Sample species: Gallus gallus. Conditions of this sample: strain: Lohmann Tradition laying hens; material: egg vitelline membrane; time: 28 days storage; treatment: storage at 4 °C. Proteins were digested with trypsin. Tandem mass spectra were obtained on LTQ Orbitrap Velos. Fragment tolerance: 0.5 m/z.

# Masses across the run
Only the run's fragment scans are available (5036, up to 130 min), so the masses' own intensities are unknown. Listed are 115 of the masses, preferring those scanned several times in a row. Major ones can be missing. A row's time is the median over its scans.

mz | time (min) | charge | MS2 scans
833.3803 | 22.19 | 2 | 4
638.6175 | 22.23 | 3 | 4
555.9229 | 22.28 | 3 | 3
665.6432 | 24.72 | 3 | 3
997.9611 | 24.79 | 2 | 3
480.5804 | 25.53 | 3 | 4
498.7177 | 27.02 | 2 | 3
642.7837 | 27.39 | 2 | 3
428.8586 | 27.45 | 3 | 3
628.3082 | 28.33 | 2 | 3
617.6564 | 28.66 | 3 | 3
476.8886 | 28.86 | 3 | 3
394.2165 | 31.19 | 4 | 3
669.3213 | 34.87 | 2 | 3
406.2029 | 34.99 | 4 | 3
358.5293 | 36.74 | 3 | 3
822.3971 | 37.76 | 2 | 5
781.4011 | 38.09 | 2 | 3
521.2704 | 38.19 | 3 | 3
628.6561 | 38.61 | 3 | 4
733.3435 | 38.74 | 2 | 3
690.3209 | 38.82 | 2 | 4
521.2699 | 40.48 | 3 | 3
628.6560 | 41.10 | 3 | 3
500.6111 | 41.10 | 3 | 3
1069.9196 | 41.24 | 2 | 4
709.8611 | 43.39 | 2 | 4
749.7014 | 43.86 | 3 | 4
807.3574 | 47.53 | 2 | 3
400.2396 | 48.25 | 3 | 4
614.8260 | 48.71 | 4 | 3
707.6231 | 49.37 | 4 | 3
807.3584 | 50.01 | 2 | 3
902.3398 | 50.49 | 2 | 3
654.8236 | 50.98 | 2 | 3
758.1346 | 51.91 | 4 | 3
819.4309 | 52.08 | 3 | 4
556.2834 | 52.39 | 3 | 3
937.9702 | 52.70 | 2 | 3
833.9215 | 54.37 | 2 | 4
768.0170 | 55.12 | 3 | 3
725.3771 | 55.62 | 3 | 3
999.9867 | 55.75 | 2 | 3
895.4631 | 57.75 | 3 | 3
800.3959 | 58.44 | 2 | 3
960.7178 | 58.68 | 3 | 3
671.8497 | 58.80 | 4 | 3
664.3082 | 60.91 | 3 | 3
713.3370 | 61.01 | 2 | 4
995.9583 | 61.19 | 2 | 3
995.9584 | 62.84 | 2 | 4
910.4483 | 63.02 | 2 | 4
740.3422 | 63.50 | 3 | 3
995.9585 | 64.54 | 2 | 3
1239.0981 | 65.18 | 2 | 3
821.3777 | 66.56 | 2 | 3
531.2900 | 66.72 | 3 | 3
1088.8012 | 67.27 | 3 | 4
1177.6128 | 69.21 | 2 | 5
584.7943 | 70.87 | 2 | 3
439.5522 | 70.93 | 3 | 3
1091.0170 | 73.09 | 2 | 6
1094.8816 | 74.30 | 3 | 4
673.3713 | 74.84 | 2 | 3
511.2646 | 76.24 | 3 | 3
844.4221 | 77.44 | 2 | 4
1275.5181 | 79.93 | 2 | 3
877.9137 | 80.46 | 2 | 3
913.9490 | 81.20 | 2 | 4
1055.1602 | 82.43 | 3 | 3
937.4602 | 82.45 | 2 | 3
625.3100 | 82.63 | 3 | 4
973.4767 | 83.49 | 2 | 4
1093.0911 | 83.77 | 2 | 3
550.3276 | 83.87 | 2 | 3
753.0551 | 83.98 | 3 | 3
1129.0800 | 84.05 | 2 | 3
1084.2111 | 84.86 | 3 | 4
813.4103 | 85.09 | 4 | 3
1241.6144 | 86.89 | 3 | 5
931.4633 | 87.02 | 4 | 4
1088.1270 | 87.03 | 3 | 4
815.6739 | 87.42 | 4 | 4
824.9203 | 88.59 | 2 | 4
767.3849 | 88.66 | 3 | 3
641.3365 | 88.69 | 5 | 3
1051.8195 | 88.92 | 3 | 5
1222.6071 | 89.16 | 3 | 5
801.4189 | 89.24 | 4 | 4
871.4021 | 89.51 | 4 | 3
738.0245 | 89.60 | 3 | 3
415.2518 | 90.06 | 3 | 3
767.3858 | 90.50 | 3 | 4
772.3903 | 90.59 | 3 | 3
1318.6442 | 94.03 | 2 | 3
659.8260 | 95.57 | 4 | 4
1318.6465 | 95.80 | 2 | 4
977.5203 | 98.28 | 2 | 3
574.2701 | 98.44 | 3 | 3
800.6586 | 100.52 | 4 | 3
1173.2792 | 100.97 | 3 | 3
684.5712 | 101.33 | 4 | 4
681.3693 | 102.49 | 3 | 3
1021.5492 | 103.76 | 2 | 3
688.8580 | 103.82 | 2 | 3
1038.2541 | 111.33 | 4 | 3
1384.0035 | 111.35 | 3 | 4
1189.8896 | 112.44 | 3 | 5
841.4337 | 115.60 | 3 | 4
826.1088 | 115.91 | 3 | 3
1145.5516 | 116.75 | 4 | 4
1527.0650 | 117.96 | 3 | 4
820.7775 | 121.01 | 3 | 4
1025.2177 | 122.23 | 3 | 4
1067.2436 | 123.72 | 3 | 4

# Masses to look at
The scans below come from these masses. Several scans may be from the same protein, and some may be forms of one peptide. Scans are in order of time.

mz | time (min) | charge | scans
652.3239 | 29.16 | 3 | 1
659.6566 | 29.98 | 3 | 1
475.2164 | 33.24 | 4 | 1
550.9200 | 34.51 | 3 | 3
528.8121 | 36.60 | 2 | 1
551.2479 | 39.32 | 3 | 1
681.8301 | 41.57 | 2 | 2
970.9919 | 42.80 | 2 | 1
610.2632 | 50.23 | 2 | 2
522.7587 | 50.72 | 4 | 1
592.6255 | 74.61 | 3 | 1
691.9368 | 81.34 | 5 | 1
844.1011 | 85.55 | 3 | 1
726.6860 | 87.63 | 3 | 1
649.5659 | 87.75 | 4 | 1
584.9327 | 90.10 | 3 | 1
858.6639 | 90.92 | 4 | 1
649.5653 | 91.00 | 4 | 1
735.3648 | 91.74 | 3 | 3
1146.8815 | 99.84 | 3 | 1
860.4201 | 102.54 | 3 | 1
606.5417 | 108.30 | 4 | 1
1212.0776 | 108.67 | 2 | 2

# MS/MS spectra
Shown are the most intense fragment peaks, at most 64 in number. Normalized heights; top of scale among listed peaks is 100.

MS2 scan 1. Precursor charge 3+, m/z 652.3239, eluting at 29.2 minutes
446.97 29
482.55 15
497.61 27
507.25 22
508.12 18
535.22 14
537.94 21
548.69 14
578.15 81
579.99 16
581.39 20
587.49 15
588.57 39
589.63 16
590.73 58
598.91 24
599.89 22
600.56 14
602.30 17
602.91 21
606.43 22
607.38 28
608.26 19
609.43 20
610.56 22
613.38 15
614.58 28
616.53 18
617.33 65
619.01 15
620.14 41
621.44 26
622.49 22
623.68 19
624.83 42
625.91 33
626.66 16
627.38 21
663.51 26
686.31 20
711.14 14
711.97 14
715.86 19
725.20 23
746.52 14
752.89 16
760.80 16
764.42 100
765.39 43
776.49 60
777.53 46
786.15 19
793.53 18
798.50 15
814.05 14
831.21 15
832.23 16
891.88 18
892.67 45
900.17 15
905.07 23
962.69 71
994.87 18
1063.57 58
Rank 1: RFGSSAGLWTKDAAGSSEK - 99%
From: Olfactomedin-like protein 3 (OLFML3, Q25C36)
Assignments: 764.42 -> y8; 578.15 -> y6; 962.69 -> b9; 776.49 -> b8; 1063.57 -> b10; 590.73 -> y11^2; 892.67 -> y9; 765.39 -> y8 13C; 446.97 -> y9^2; 663.51 -> b7; 725.20 -> b14^2; 905.07 -> b18^2; 606.43 -> b6; 507.25 -> y5; 900.17 -> y18^2; 711.14 -> y14^2; 535.22 -> b5

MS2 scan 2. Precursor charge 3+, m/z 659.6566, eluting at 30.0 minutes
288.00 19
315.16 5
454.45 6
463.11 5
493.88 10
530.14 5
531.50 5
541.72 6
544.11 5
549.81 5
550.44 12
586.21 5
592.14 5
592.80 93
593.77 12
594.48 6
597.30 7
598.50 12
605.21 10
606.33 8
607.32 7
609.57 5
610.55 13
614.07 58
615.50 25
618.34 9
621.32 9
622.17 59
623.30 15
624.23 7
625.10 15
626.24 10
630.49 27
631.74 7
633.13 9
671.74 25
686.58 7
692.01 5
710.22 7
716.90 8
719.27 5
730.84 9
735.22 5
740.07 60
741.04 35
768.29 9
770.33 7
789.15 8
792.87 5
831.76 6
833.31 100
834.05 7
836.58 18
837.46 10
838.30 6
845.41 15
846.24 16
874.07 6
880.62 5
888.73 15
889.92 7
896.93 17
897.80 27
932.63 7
Rank 1: IAQWHDQSSRYSTELR - 99%
From: Olfactomedin-like protein 3 (OLFML3, Q25C36)
Assignments: 833.31 -> y13^2; 740.07 -> y12^2; 622.17 -> y15^3; 614.07 -> y10^2; 671.74 -> y11^2; 836.58 -> b14-H2O^2; 896.93 -> y14^2; 845.41 -> b14^2; 598.50 -> y14^3; 493.88 -> y12^3; 605.21 -> y5 or b10^2; 618.34 -> b5-H2O; 768.29 -> y6; 730.84 -> b12^2 or y12-H2O^2; 932.63 -> y15^2

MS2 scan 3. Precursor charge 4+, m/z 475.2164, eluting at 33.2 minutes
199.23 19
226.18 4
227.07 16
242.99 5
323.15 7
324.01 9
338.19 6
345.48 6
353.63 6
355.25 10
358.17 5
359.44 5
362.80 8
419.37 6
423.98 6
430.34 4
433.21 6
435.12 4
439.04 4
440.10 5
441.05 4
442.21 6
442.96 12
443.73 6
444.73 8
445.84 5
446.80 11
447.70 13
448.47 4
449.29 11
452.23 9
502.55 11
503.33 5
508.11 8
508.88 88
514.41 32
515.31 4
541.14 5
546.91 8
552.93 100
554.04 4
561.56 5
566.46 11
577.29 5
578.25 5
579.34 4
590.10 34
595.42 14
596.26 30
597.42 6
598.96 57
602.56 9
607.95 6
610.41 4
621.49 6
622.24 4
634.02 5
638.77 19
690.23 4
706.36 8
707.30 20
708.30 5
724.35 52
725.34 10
Rank 1: NQDQHGSFKMC[Carbamidomethyl]LNYR - 95%
From: VWFD domain-containing protein (MUC5ACL, A0A8V0ZNE4)
Assignments: 552.93 -> y13^3; 514.41 -> y12^3; 707.30 -> y5-H2O or y11^2; 638.77 -> y10^2; 566.46 -> y8^2; 452.23 -> y3; 338.19 -> y2; 358.17 -> b3; 242.99 -> b2

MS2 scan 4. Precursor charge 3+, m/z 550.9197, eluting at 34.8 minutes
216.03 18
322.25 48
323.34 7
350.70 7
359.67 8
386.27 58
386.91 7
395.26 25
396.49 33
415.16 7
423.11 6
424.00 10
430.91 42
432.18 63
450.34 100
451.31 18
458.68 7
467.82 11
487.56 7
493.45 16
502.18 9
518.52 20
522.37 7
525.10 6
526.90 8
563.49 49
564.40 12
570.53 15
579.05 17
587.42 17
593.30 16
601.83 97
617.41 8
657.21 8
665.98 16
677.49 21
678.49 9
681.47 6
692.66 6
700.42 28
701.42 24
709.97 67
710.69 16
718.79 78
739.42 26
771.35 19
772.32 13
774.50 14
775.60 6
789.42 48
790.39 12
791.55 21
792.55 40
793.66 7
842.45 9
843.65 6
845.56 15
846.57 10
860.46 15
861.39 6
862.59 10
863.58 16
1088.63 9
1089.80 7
Rank 1: SQGGGDDTAANNIQFR - 99%
From: Vitelline membrane outer layer protein 1 (VMO1, P41366)
Assignments: 450.34 -> y3; 718.79 -> y14^2; 386.27 -> b9-H2O^2; 563.49 -> y4; 322.25 -> y2; 789.42 -> b9; 430.91 -> b10^2; 396.49 -> y6^2; 395.26 -> b9^2; 677.49 -> y5; 791.55 -> y6; 771.35 -> b9-H2O; 451.31 -> y3 13C; 860.46 -> b10; 845.56 -> y7-NH3; 774.50 -> y6-NH3; 564.40 -> y4 13C; 790.39 -> b9 13C; 846.57 -> y7-NH3 13C; 862.59 -> y7; 842.45 -> b10-H2O; 678.49 -> y5 13C; 502.18 -> b6; 1088.63 -> b12; 359.67 -> b8^2; 617.41 -> b7; 1089.80 -> b12 13C; 350.70 -> b8-H2O^2; 775.60 -> y6-NH3 13C; 861.39 -> b10 13C; 843.65 -> b10-H2O 13C

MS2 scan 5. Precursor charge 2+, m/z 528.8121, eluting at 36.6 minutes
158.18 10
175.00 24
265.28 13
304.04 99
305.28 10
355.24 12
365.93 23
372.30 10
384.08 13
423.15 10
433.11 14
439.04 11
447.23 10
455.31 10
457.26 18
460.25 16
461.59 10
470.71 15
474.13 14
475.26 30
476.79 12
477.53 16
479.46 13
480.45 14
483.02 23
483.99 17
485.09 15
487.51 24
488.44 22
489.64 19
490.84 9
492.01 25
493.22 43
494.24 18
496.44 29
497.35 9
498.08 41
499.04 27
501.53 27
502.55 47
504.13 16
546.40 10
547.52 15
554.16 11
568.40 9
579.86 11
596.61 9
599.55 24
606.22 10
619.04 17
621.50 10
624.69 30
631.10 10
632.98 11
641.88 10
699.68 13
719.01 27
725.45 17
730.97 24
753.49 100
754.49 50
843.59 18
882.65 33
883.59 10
Rank 1: [Carbamidomethyl]-RLALLEER - 80%; another sequence or form - 20%
From: Olfactomedin-like protein 3 (OLFML3, Q25C36), if the peptide is right
Assignments: 753.49 -> b6; 304.04 -> y2; 754.49 -> b6 13C; 882.65 -> b7; 624.69 -> b5; 175.00 -> y1; 365.93 -> y6^2; 843.59 -> y7; 883.59 -> b7 13C; 546.40 -> y4; 158.18 -> y1-NH3

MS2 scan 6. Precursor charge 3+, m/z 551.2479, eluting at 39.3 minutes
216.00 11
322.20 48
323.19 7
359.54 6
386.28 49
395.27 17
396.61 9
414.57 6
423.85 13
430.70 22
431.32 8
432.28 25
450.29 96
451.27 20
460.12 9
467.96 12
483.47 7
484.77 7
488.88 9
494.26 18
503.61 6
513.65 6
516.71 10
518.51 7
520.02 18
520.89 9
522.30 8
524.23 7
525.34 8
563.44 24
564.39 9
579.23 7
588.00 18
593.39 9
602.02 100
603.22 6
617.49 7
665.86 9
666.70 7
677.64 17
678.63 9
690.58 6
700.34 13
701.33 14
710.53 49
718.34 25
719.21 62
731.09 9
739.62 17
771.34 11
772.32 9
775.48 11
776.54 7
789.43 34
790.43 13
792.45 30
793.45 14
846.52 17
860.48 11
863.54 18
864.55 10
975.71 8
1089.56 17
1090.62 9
Against scan 4, this peptide measures about 0.98 Da heavier. The peaks in common include that scan's b9, b9^2, b10, b10^2, y2, y3, y4 and y14^2.
Rank 1: SQGGGDDTAAN[Deamidated]NIQFR - 75%; SQGGGDDTAANN[Deamidated]IQFR - 25%
From: Vitelline membrane outer layer protein 1 (VMO1, P41366)
Assignments for the first candidate: 602.02 -> b13^2; 450.29 -> y3; 719.21 -> y14^2; 386.28 -> b9-H2O^2; 322.20 -> y2; 789.43 -> b9; 792.45 -> y6; 432.28 -> y3-H2O or y7^2; 718.34 -> b8; 563.44 -> y4; 430.70 -> b10^2; 451.27 -> y3 13C; 863.54 -> y7; 395.27 -> b9^2; 739.62 -> b15^2; 1089.56 -> b12; 846.52 -> y7-NH3; 701.33 -> b8-NH3; 793.45 -> y6 13C; 700.34 -> b8-H2O; 790.43 -> b9 13C; 467.96 -> y8^2; 771.34 -> b9-H2O; 775.48 -> y6-NH3; 860.48 -> b10; 864.55 -> y7 13C; 665.86 -> b14^2; 564.39 -> y4 13C; 1090.62 -> b12 13C; 617.49 -> b7; 776.54 -> y6-NH3 13C; 518.51 -> y9^2; 690.58 -> y13^2

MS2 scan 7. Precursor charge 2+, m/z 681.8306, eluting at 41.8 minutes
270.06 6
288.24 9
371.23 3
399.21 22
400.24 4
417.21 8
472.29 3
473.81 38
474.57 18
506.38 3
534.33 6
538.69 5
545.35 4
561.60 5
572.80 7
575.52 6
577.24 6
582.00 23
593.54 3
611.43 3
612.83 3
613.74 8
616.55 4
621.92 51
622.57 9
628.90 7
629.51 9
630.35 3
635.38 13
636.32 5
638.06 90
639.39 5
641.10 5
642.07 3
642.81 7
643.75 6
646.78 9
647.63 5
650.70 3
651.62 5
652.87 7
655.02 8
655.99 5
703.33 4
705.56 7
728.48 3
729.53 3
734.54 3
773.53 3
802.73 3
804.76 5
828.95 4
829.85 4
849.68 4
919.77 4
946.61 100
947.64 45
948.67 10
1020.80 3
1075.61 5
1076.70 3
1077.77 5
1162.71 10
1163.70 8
Rank 1: SLSEPDVTC[Carbamidomethyl]NIK - 99%
From: VWFD domain-containing protein (MUC5ACL, A0A8V0ZNE4)
Assignments: 946.61 -> y8; 947.64 -> y8 13C; 473.81 -> y8^2; 582.00 -> y10^2; 399.21 -> b4-H2O; 635.38 -> y5; 1162.71 -> y10; 629.51 -> b6 or y11-H2O^2; 288.24 -> b3; 417.21 -> b4; 1163.70 -> y10 13C; 534.33 -> y4; 636.32 -> y5 13C; 400.24 -> b4-H2O 13C; 611.43 -> b6-H2O; 734.54 -> y6; 728.48 -> b7

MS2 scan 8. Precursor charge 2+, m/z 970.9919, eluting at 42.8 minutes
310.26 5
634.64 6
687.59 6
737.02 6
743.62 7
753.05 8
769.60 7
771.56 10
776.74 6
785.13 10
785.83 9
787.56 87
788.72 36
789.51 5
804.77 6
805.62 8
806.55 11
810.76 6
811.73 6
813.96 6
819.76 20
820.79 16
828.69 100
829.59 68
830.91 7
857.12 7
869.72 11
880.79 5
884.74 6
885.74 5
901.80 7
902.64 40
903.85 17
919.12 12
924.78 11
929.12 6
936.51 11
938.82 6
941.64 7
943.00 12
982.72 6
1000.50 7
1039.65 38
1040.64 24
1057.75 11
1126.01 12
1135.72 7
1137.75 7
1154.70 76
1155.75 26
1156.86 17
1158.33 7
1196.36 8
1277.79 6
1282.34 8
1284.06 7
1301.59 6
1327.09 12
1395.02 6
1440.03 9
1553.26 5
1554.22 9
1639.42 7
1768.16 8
Rank 1: VE[Carbamidomethyl]SPQGLRDDTALNNVR - 35%; [Carbamidomethyl]-VESPQGLRDDTALNNVR - 35%; another sequence or form - 30%
From: Vitelline membrane outer layer protein 1 (VMO1, P41366), if the peptide is right
Assignments for the first candidate: 828.69 -> y15^2; 787.56 -> y7; 1154.70 -> b10; 902.64 -> y8; 1039.65 -> b9; 788.72 -> y7 13C; 1040.64 -> b9 13C; 819.76 -> y15-H2O^2; 924.78 -> b8; 785.13 -> y14^2; 1440.03 -> b13; 769.60 -> y7-H2O; 1137.75 -> b10-NH3; 884.74 -> y8-H2O

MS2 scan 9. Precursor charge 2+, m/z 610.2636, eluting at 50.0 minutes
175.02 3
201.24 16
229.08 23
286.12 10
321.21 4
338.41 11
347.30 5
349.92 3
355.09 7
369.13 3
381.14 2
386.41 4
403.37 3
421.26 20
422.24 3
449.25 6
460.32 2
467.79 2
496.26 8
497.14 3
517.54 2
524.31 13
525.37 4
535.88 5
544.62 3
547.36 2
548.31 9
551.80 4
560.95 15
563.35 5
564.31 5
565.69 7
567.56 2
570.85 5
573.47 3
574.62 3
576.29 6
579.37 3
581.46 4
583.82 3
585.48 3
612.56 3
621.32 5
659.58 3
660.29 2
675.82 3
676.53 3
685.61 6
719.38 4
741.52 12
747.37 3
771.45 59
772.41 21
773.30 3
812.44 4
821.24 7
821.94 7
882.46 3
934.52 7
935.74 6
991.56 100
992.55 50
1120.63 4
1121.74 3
Rank 1: VEGYC[Carbamidomethyl]SWYR - 99%
From: Metalloproteinase inhibitor 3 (TIMP3, P26652)
Assignments: 991.56 -> y7; 771.45 -> y5; 992.55 -> y7 13C; 229.08 -> b2; 772.41 -> y5 13C; 421.26 -> a4; 201.24 -> a2; 560.95 -> y8^2; 524.31 -> y3; 338.41 -> y2; 286.12 -> b3; 496.26 -> y7^2; 934.52 -> y6; 449.25 -> b4; 525.37 -> y3 13C; 321.21 -> y2-NH3; 1120.63 -> y8; 882.46 -> b7; 1121.74 -> y8 13C

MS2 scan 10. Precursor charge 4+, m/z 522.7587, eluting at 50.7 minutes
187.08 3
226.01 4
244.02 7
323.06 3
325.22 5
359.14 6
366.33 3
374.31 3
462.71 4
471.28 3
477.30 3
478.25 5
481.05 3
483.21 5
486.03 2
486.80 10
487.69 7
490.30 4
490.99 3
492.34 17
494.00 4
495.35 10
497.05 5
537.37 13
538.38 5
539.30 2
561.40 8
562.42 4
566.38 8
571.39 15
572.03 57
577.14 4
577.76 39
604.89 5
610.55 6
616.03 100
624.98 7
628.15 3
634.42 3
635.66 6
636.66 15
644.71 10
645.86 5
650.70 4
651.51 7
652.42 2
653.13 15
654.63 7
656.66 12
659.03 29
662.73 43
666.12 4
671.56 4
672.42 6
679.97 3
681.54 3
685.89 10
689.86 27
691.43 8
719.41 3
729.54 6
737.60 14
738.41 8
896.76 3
Rank 1: NEDQKGELHIC[Carbamidomethyl]LNYQVK - 99%
From: VWFD domain-containing protein (MUC5ACL, A0A8V0ZNE4)
Assignments: 616.03 -> y15^3; 662.73 -> b11^2; 577.76 -> y14^3; 659.03 -> y16^3; 737.60 -> y12^2; 537.37 -> y4; 644.71 -> y10^2; 244.02 -> b2; 359.14 -> b3; 538.38 -> y4 13C; 226.01 -> b2-H2O; 374.31 -> y3; 719.41 -> b12^2

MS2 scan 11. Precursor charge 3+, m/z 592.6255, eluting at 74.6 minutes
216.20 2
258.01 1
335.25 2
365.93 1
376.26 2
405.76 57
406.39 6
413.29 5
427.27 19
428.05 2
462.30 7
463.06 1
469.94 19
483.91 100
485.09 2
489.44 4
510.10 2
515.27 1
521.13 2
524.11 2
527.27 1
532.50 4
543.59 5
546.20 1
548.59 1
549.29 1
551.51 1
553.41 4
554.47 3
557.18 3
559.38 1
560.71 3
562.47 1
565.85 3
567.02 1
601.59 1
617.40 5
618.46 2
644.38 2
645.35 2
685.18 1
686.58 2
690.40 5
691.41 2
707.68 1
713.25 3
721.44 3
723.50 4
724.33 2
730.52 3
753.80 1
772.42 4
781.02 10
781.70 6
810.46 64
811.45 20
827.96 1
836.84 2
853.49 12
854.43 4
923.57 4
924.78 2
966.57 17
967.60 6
Rank 1: IRPC[Carbamidomethyl]YYLPC[Carbamidomethyl]FATSK - 99%
From: Metalloproteinase inhibitor 3 (TIMP3, P26652)
Assignments: 483.91 -> b7^2; 810.46 -> y7; 405.76 -> y7^2; 811.45 -> y7 13C; 427.27 -> b6^2; 966.57 -> b7; 853.49 -> b6; 462.30 -> y8^2; 406.39 -> y4; 967.60 -> b7 13C; 690.40 -> b5; 923.57 -> y8; 553.41 -> y5; 532.50 -> b8^2; 854.43 -> b6 13C; 721.44 -> b11^2; 691.41 -> b5 13C

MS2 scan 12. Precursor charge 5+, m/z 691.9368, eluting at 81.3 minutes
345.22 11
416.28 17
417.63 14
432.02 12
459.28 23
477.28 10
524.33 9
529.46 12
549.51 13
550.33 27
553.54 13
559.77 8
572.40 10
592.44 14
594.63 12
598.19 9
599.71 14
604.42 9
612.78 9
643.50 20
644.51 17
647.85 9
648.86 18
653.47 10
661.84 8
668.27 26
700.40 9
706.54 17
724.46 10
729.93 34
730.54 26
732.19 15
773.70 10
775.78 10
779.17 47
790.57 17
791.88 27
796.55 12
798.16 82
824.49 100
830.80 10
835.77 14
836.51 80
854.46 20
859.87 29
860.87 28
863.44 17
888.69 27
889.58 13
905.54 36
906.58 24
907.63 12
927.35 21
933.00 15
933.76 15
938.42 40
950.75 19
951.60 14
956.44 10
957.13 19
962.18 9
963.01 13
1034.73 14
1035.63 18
Rank 1: QFC[Carbamidomethyl]HSGYANGFALKVEPSQFGRDDTALNGIR - 99%
From: Vitelline membrane outer layer protein 1 (VMO1, P41366)
Assignments: 798.16 -> y22^3; 779.17 -> y21^3; 938.42 -> y17^2; 905.54 -> b16^2; 729.93 -> y20^3; 888.69 -> y16^2; 459.28 -> y4; 643.50 -> y6; 863.44 -> b7-NH3; 345.22 -> y3; 572.40 -> y5

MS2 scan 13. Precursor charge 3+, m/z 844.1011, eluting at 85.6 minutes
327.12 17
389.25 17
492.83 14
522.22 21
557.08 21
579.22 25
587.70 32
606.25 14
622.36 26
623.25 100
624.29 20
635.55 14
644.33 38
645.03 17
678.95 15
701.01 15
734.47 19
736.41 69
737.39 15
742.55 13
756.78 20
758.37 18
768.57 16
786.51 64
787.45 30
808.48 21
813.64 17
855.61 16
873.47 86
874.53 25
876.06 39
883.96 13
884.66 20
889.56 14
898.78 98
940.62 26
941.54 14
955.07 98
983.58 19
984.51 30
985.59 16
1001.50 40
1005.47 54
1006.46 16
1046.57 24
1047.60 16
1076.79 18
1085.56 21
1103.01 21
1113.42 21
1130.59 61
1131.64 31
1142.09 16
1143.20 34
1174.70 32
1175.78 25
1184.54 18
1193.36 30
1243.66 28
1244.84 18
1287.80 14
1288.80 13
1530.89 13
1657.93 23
Rank 1: AVRFPNTPYQLLEQHITC[Carbamidomethyl]NTK - 99%
From: VWFD domain-containing protein (MUC5ACL, A0A8V0ZNE4)
Assignments: 623.25 -> y5; 873.47 -> y7; 736.41 -> y6; 786.51 -> b7; 1130.59 -> y9; 1005.47 -> b17^2; 1001.50 -> y8; 644.33 -> b11^2; 587.70 -> b10^2; 1174.70 -> b10; 1131.64 -> y9 13C; 787.45 -> b7 13C; 984.51 -> y8-NH3; 1243.66 -> y10; 622.36 -> y10^2; 874.53 -> y7 13C; 1175.78 -> b10 13C; 1046.57 -> b9; 1657.93 -> b14; 1103.01 -> y18^2; 522.22 -> y4; 624.29 -> y5 13C; 983.58 -> y8-H2O; 1244.84 -> y10 13C; 327.12 -> b3; 1047.60 -> b9 13C; 1142.09 -> b19^2; 985.59 -> y8-NH3 13C; 701.01 -> b12^2; 737.39 -> y6 13C; 678.95 -> y11^2; 1287.80 -> b11; 606.25 -> y5-NH3; 635.55 -> b11-H2O^2; 1288.80 -> b11 13C

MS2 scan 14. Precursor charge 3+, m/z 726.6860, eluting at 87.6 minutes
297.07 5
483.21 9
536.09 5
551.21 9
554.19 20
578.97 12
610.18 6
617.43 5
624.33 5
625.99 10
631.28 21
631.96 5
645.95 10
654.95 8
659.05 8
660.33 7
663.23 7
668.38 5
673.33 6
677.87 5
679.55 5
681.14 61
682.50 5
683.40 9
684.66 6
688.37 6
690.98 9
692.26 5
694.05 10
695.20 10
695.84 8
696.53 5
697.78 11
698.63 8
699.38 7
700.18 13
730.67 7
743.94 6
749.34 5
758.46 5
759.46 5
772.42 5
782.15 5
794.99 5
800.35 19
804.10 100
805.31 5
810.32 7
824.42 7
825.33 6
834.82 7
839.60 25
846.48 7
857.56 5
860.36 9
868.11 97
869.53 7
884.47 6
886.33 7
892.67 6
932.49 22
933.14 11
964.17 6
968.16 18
Rank 1: ENAEGAFVVC[Carbamidomethyl]GALHVAYNTR - 99%
From: Olfactomedin-like protein 3 (OLFML3, Q25C36)
Assignments: 804.10 -> y14^2; 868.11 -> y16^2; 681.14 -> y12^2; 839.60 -> y15^2; 932.49 -> y17^2; 631.28 -> y11^2; 554.19 -> b6-H2O or y15-H2O^3; 800.35 -> b8-H2O; 968.16 -> y18^2; 578.97 -> y16^3; 645.95 -> y18^3; 483.21 -> b5-H2O; 860.36 -> y7; 551.21 -> y10^2; 624.33 -> y5; 297.07 -> b3-H2O

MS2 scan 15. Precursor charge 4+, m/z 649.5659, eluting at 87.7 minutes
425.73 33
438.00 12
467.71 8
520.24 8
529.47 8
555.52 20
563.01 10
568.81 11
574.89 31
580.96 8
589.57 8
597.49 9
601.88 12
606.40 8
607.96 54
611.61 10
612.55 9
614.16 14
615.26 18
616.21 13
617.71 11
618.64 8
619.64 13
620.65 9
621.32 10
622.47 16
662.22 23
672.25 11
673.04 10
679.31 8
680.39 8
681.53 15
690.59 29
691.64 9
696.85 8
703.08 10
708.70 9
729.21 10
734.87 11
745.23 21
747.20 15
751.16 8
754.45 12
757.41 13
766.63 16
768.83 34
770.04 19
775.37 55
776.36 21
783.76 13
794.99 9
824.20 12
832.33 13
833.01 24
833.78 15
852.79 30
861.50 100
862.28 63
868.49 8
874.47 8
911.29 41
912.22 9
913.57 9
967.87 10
Rank 1: C[Carbamidomethyl]SDEAVLVGDGLSWGRFGPW[Oxidation]SKR - 15%; C[Carbamidomethyl]SDEAVLVGDGLSWGRFGP[Oxidation]WSKR - 10%; C[Carbamidomethyl]SDEAVLVGDGLSW[Oxidation]GRFGPWSKR - 10%; another sequence or form - 65%
From: Vitelline membrane outer layer protein 1 (VMO1, P41366), if the peptide is right
Assignments for the first candidate: 861.50 -> y15^2; 775.37 -> b7 or y13^2; 607.96 -> y16^3; 911.29 -> y16^2; 574.89 -> y15^3; 690.59 -> y11^2; 833.01 -> y14^2; 662.22 -> b6; 874.47 -> b8

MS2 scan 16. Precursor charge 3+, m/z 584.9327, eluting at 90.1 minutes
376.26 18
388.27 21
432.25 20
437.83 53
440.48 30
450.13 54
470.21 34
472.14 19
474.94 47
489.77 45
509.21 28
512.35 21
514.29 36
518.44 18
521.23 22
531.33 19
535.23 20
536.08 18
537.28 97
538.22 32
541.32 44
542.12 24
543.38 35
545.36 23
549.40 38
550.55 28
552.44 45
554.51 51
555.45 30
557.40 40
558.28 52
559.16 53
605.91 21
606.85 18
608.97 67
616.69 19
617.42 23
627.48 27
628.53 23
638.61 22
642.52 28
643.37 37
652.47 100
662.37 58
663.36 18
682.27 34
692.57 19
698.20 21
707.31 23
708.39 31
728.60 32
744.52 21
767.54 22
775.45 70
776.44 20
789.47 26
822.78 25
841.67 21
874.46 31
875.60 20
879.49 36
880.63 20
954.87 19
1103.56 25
Rank 1: C[Carbamidomethyl]SDEAVLVGDGLSW[Dioxidation]GR - 85%; another sequence or form - 15%
From: Vitelline membrane outer layer protein 1 (VMO1, P41366)
Assignments: 652.47 -> b13^2; 537.28 -> y4; 775.45 -> b7; 608.97 -> b12^2; 662.37 -> b6; 437.83 -> b8^2; 489.77 -> y9^2; 552.44 -> b11^2; 643.37 -> b13-H2O^2; 879.49 -> y8; 543.38 -> b11-H2O^2; 538.22 -> y4 13C; 874.46 -> b8; 440.48 -> y8^2; 1103.56 -> b11; 707.31 -> y6; 880.63 -> y8 13C; 535.23 -> a5; 432.25 -> y3-H2O; 776.44 -> b7 13C; 875.60 -> b8 13C; 663.36 -> b6 13C

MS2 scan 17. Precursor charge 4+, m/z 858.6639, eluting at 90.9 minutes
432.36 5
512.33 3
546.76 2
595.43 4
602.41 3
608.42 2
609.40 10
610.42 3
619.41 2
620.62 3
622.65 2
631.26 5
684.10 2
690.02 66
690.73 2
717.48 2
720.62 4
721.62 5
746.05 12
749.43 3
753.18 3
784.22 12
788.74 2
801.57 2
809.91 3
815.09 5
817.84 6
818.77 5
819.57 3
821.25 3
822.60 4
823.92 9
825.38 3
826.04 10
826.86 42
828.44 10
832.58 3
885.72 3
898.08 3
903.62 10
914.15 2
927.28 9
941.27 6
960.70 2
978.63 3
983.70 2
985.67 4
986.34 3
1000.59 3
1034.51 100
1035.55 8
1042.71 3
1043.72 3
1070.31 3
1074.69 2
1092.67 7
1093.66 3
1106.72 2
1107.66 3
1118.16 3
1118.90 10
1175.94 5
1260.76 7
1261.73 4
Rank 1: EVDYLETQNPAPPC[Carbamidomethyl]VEVDEVLME[Carbamidomethyl]KQAATAK - 20%; EVDYLETQNPAPPC[Carbamidomethyl]VEVDEVLMEK[Carbamidomethyl]QAATAK - 5%; EVDYLETQNPAPPC[Carbamidomethyl]VEVD[Carbamidomethyl]EVLMEKQAATAK - 5%; another sequence or form - 70%
From: Olfactomedin-like protein 3 (OLFML3, Q25C36), if the peptide is right
Assignments for the first candidate: 1034.51 -> y9; 746.05 -> y13^2; 903.62 -> y8; 1035.55 -> y9 13C; 1260.76 -> b11; 1092.67 -> b9; 1261.73 -> b11 13C; 602.41 -> b5-H2O; 749.43 -> b6; 978.63 -> b8; 832.58 -> b7-H2O; 1074.69 -> b9-H2O; 717.48 -> y7

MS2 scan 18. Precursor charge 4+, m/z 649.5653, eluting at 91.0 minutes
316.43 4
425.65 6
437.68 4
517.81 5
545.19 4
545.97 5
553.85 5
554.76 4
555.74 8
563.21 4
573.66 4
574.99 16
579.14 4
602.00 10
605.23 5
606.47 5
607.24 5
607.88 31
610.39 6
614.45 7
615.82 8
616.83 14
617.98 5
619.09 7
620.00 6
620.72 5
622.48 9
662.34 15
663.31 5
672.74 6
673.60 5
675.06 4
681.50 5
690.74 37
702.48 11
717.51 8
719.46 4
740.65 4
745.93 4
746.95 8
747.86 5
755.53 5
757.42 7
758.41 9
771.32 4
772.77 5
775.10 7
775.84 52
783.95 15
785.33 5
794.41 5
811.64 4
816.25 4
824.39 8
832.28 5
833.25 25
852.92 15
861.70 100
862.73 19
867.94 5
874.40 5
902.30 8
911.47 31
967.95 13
Rank 1: C[Carbamidomethyl]SDEAVLVGDGLSWGRFGPW[Oxidation]SKR - 15%; C[Carbamidomethyl]SDEAVLVGDGLSWGRFGP[Oxidation]WSKR - 15%; C[Carbamidomethyl]SDEAVLVGDGLSW[Oxidation]GRFGPWSKR - 5%; another sequence or form - 65%
From: Vitelline membrane outer layer protein 1 (VMO1, P41366), if the peptide is right
Assignments for the first candidate: 861.70 -> y15^2; 775.84 -> y13^2; 690.74 -> y11^2; 607.88 -> y16^3; 833.25 -> y14^2; 574.99 -> y15^3; 662.34 -> b6; 852.92 -> y15-NH3^2 or y15-H2O^2; 967.95 -> y17^2; 702.48 -> y19^3; 824.39 -> y14-NH3^2 or y14-H2O^2; 555.74 -> y14^3; 746.95 -> y12^2; 663.31 -> b6 13C; 874.40 -> b8; 563.21 -> b5

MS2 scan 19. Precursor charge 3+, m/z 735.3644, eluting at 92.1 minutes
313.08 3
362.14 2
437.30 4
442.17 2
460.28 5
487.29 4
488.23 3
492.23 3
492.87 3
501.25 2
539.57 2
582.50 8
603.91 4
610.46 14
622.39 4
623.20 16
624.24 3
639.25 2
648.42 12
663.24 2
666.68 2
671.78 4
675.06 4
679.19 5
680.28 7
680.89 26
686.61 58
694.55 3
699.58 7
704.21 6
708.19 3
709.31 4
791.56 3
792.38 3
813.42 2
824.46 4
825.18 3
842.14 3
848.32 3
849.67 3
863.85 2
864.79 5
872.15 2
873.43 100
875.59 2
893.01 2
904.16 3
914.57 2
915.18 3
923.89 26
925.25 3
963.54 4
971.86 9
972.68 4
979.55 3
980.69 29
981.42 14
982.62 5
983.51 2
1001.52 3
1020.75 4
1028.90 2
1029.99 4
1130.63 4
Compared with scan 13, this peptide measures about 326.21 Da lighter. Shared peaks include that scan's y5, y7, y8, y9 and y10^2. Moved by the same mass: that scan's b7 to 460.28 (b4 here), b10 to 848.32 (b7 here).
Rank 1: FPNTPYQLLEQHITC[Carbamidomethyl]NTK - 99%
From: VWFD domain-containing protein (MUC5ACL, A0A8V0ZNE4)
Assignments: 873.43 -> y7; 686.61 -> y17^3; 980.69 -> y16^2; 923.89 -> y15^2; 623.20 -> y5; 648.42 -> y16-H2O^3 or y16-NH3^3; 971.86 -> y16-H2O^2 or y16-NH3^2; 582.50 -> y14^3; 460.28 -> b4; 1130.63 -> y9; 824.46 -> y13^2; 622.39 -> y10^2; 624.24 -> y5 13C; 1001.52 -> y8; 848.32 -> b7; 791.56 -> b13^2; 362.14 -> y3

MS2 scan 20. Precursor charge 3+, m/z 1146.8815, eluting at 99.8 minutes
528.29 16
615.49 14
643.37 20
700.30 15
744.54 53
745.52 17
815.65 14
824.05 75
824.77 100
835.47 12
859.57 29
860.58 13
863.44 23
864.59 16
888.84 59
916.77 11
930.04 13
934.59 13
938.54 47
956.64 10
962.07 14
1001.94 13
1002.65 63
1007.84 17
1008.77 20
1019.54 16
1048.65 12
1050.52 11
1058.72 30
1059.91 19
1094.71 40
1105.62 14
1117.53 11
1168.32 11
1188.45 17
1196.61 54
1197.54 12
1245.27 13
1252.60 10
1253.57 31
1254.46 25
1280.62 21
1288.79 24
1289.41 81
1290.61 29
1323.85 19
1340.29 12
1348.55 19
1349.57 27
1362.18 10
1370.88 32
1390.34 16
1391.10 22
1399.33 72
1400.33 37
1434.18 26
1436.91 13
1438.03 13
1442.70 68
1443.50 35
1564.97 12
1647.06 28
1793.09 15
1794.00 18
Rank 1: [Gln->pyro-Glu]-QFC[Carbamidomethyl]HSGYANGFALKVEPSQFGRDDTALNGIR - 99%
From: Vitelline membrane outer layer protein 1 (VMO1, P41366)
Assignments: 824.05 -> y15^2; 1442.70 -> y27^2; 888.84 -> y16^2; 1196.61 -> y22^2; 744.54 -> y7; 1253.57 -> y23^2; 1058.72 -> y19^2; 859.57 -> y8; 1647.06 -> y15; 1434.18 -> b26^2; 1288.79 -> y24^2; 863.44 -> b7; 643.37 -> b5 or y6; 1348.55 -> b24^2; 1794.00 -> b16 13C; 1007.84 -> y28^3; 745.52 -> y7 13C; 864.59 -> b7 13C; 528.29 -> a4; 1793.09 -> b16; 700.30 -> b6; 1105.62 -> b10; 962.07 -> y27^3; 934.59 -> b8; 860.58 -> y8 13C; 1048.65 -> b9; 1564.97 -> b14; 956.64 -> y9-H2O or b26^3; 1252.60 -> b11

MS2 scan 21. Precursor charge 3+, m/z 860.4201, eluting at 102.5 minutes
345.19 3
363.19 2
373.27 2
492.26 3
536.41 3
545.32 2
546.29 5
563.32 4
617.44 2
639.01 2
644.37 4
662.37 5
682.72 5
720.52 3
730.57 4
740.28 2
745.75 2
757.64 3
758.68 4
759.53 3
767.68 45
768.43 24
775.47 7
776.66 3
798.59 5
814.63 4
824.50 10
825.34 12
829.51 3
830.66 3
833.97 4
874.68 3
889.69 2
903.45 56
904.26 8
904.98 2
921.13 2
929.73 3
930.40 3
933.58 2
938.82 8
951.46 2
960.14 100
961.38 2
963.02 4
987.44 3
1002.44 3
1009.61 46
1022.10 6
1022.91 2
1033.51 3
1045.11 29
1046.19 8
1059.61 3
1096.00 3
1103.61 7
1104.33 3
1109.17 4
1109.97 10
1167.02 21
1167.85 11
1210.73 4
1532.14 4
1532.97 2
Against scan 16, this peptide measures about 826.46 Da heavier. The peaks in common include scan 16's b6, b7 and b11. Shifted by that mass, divided by the ion's charge: scan 16's y9^2 to 903.45 (y16^2 here).
Rank 1: C[Carbamidomethyl]SDEAVLVGDGLSWGRFGPWSKR - 99%
From: Vitelline membrane outer layer protein 1 (VMO1, P41366)
Assignments: 903.45 -> y16^2; 767.68 -> y13^2; 1167.02 -> y21^2; 825.34 -> y14^2; 1103.61 -> b11; 775.47 -> b7; 682.72 -> y11^2; 662.37 -> b6; 563.32 -> b5; 1109.17 -> y20^2; 644.37 -> b6-H2O; 345.19 -> b3-H2O; 776.66 -> b7 13C; 492.26 -> b4; 363.19 -> b3; 545.32 -> b5-H2O; 639.01 -> y10^2

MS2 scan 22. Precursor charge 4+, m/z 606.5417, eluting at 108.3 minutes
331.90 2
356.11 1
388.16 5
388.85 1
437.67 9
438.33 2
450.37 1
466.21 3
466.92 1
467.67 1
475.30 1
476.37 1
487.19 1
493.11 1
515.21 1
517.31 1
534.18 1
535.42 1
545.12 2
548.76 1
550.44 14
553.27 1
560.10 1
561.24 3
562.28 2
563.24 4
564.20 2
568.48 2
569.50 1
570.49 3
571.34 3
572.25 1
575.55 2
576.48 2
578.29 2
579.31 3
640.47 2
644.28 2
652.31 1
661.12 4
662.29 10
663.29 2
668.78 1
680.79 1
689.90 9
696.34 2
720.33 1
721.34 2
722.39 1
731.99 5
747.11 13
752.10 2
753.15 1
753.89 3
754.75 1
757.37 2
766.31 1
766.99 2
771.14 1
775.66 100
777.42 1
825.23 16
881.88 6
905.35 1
Compared with scan 21, this peptide measures about 156.10 Da lighter. Recurring here: scan 21's b5 and b6. Shifted by that mass, divided by the ion's charge: that scan's y14^2 to 747.11 (y13^2 here), y16^2 to 825.23 (y15^2 here).
Rank 1: C[Carbamidomethyl]SDEAVLVGDGLSWGRFGPWSK - 99%
From: Vitelline membrane outer layer protein 1 (VMO1, P41366)
Assignments: 775.66 -> y14^2; 825.23 -> y15^2; 550.44 -> y15^3; 747.11 -> y13^2; 662.29 -> b6; 437.67 -> b8^2; 661.12 -> y11^2; 563.24 -> b5; 721.34 -> y6; 545.12 -> b5-H2O; 757.37 -> b7-H2O; 663.29 -> b6 13C; 722.39 -> y6 13C

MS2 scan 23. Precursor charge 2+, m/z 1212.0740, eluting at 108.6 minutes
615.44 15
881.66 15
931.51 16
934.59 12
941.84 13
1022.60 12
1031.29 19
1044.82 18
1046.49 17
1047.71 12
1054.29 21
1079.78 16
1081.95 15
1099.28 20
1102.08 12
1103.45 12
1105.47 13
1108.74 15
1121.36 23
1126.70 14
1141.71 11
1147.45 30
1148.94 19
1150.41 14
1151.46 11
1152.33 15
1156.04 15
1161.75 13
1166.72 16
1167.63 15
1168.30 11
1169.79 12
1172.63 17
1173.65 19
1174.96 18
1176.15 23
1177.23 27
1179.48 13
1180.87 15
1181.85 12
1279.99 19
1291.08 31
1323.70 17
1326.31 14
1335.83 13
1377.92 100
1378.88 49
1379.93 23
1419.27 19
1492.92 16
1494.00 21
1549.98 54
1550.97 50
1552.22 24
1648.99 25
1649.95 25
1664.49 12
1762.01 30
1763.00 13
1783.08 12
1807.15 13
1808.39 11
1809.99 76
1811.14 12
Against scan 16, this peptide measures about 670.36 Da heavier. Recurring here: that scan's b11. Shifted by that mass: scan 16's y6 to 1377.92 (y12 here), y8 to 1549.98 (y14 here).
Rank 1: C[Carbamidomethyl]SDEAVLVGDGLSWGRFGPWSK - 90%
From: Vitelline membrane outer layer protein 1 (VMO1, P41366)
Assignments: 1377.92 -> y12; 1549.98 -> y14; 1550.97 -> y14 13C; 1378.88 -> y12 13C; 1762.01 -> y16; 1648.99 -> y15; 1649.95 -> y15 13C; 1031.29 -> y19^2; 1046.49 -> b10; 931.51 -> b9; 1492.92 -> y13; 881.66 -> y16^2; 1763.00 -> y16 13C; 1103.45 -> b11; 934.59 -> y8

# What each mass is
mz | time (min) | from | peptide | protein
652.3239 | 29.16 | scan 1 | RFGSSAGLWTKDAAGSSEK | OLFML3
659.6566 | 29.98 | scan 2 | IAQWHDQSSRYSTELR | OLFML3
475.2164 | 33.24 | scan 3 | NQDQHGSFKMC[Carbamidomethyl]LNYR | MUC5ACL
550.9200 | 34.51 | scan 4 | SQGGGDDTAANNIQFR | VMO1
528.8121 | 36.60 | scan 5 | [Carbamidomethyl]-RLALLEER (uncertain) | OLFML3, if the peptide is right
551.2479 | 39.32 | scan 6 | SQGGGDDTAAN[Deamidated]NIQFR (site uncertain) | VMO1
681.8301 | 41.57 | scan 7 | SLSEPDVTC[Carbamidomethyl]NIK | MUC5ACL
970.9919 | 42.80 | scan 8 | VE[Carbamidomethyl]SPQGLRDDTALNNVR (only a guess) | VMO1, if the peptide is right
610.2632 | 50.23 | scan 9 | VEGYC[Carbamidomethyl]SWYR | TIMP3
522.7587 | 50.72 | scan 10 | NEDQKGELHIC[Carbamidomethyl]LNYQVK | MUC5ACL
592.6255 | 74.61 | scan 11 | IRPC[Carbamidomethyl]YYLPC[Carbamidomethyl]FATSK | TIMP3
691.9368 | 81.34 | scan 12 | QFC[Carbamidomethyl]HSGYANGFALKVEPSQFGRDDTALNGIR | VMO1
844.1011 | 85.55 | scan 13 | AVRFPNTPYQLLEQHITC[Carbamidomethyl]NTK | MUC5ACL
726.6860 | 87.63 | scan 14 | ENAEGAFVVC[Carbamidomethyl]GALHVAYNTR | OLFML3
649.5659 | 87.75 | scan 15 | C[Carbamidomethyl]SDEAVLVGDGLSWGRFGPW[Oxidation]SKR (only a guess) | VMO1, if the peptide is right
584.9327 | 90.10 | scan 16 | C[Carbamidomethyl]SDEAVLVGDGLSW[Dioxidation]GR | VMO1
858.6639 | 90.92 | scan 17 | EVDYLETQNPAPPC[Carbamidomethyl]VEVDEVLME[Carbamidomethyl]KQAATAK (only a guess) | OLFML3, if the peptide is right
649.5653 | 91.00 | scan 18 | C[Carbamidomethyl]SDEAVLVGDGLSWGRFGPW[Oxidation]SKR (only a guess) | VMO1, if the peptide is right
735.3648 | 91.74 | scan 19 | FPNTPYQLLEQHITC[Carbamidomethyl]NTK | MUC5ACL
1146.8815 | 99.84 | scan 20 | [Gln->pyro-Glu]-QFC[Carbamidomethyl]HSGYANGFALKVEPSQFGRDDTALNGIR | VMO1
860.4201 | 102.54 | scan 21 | C[Carbamidomethyl]SDEAVLVGDGLSWGRFGPWSKR | VMO1
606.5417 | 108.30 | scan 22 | C[Carbamidomethyl]SDEAVLVGDGLSWGRFGPWSK | VMO1
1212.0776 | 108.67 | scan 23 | C[Carbamidomethyl]SDEAVLVGDGLSWGRFGPWSK | VMO1

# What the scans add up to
- Scans 1, 2 and 14: 3 peptides of Olfactomedin-like protein 3 (OLFML3, Q25C36). These scans cover residues 39-54, 148-166 and 306-325 of its 392 residues. Scans 5 and 17 may belong here too.
- Scans 3, 7, 10, 13 and 19: 5 peptides of VWFD domain-containing protein (MUC5ACL, A0A8V0ZNE4). These scans cover residues 727-738, 1602-1618, 1725-1745 and 1978-1992 of its 2139 residues.
- Scans 4, 6, 12, 16, 20, 21, 22 and 23: 5 peptides of Vitelline membrane outer layer protein 1 (VMO1, P41366). These scans cover residues 44-74 and 114-152 of its 183 residues. Scans 8, 15 and 18 may belong here too.
- Scans 9 and 11: 2 peptides of Metalloproteinase inhibitor 3 (TIMP3, P26652). These scans cover residues 148-161 and 189-197 of its 212 residues.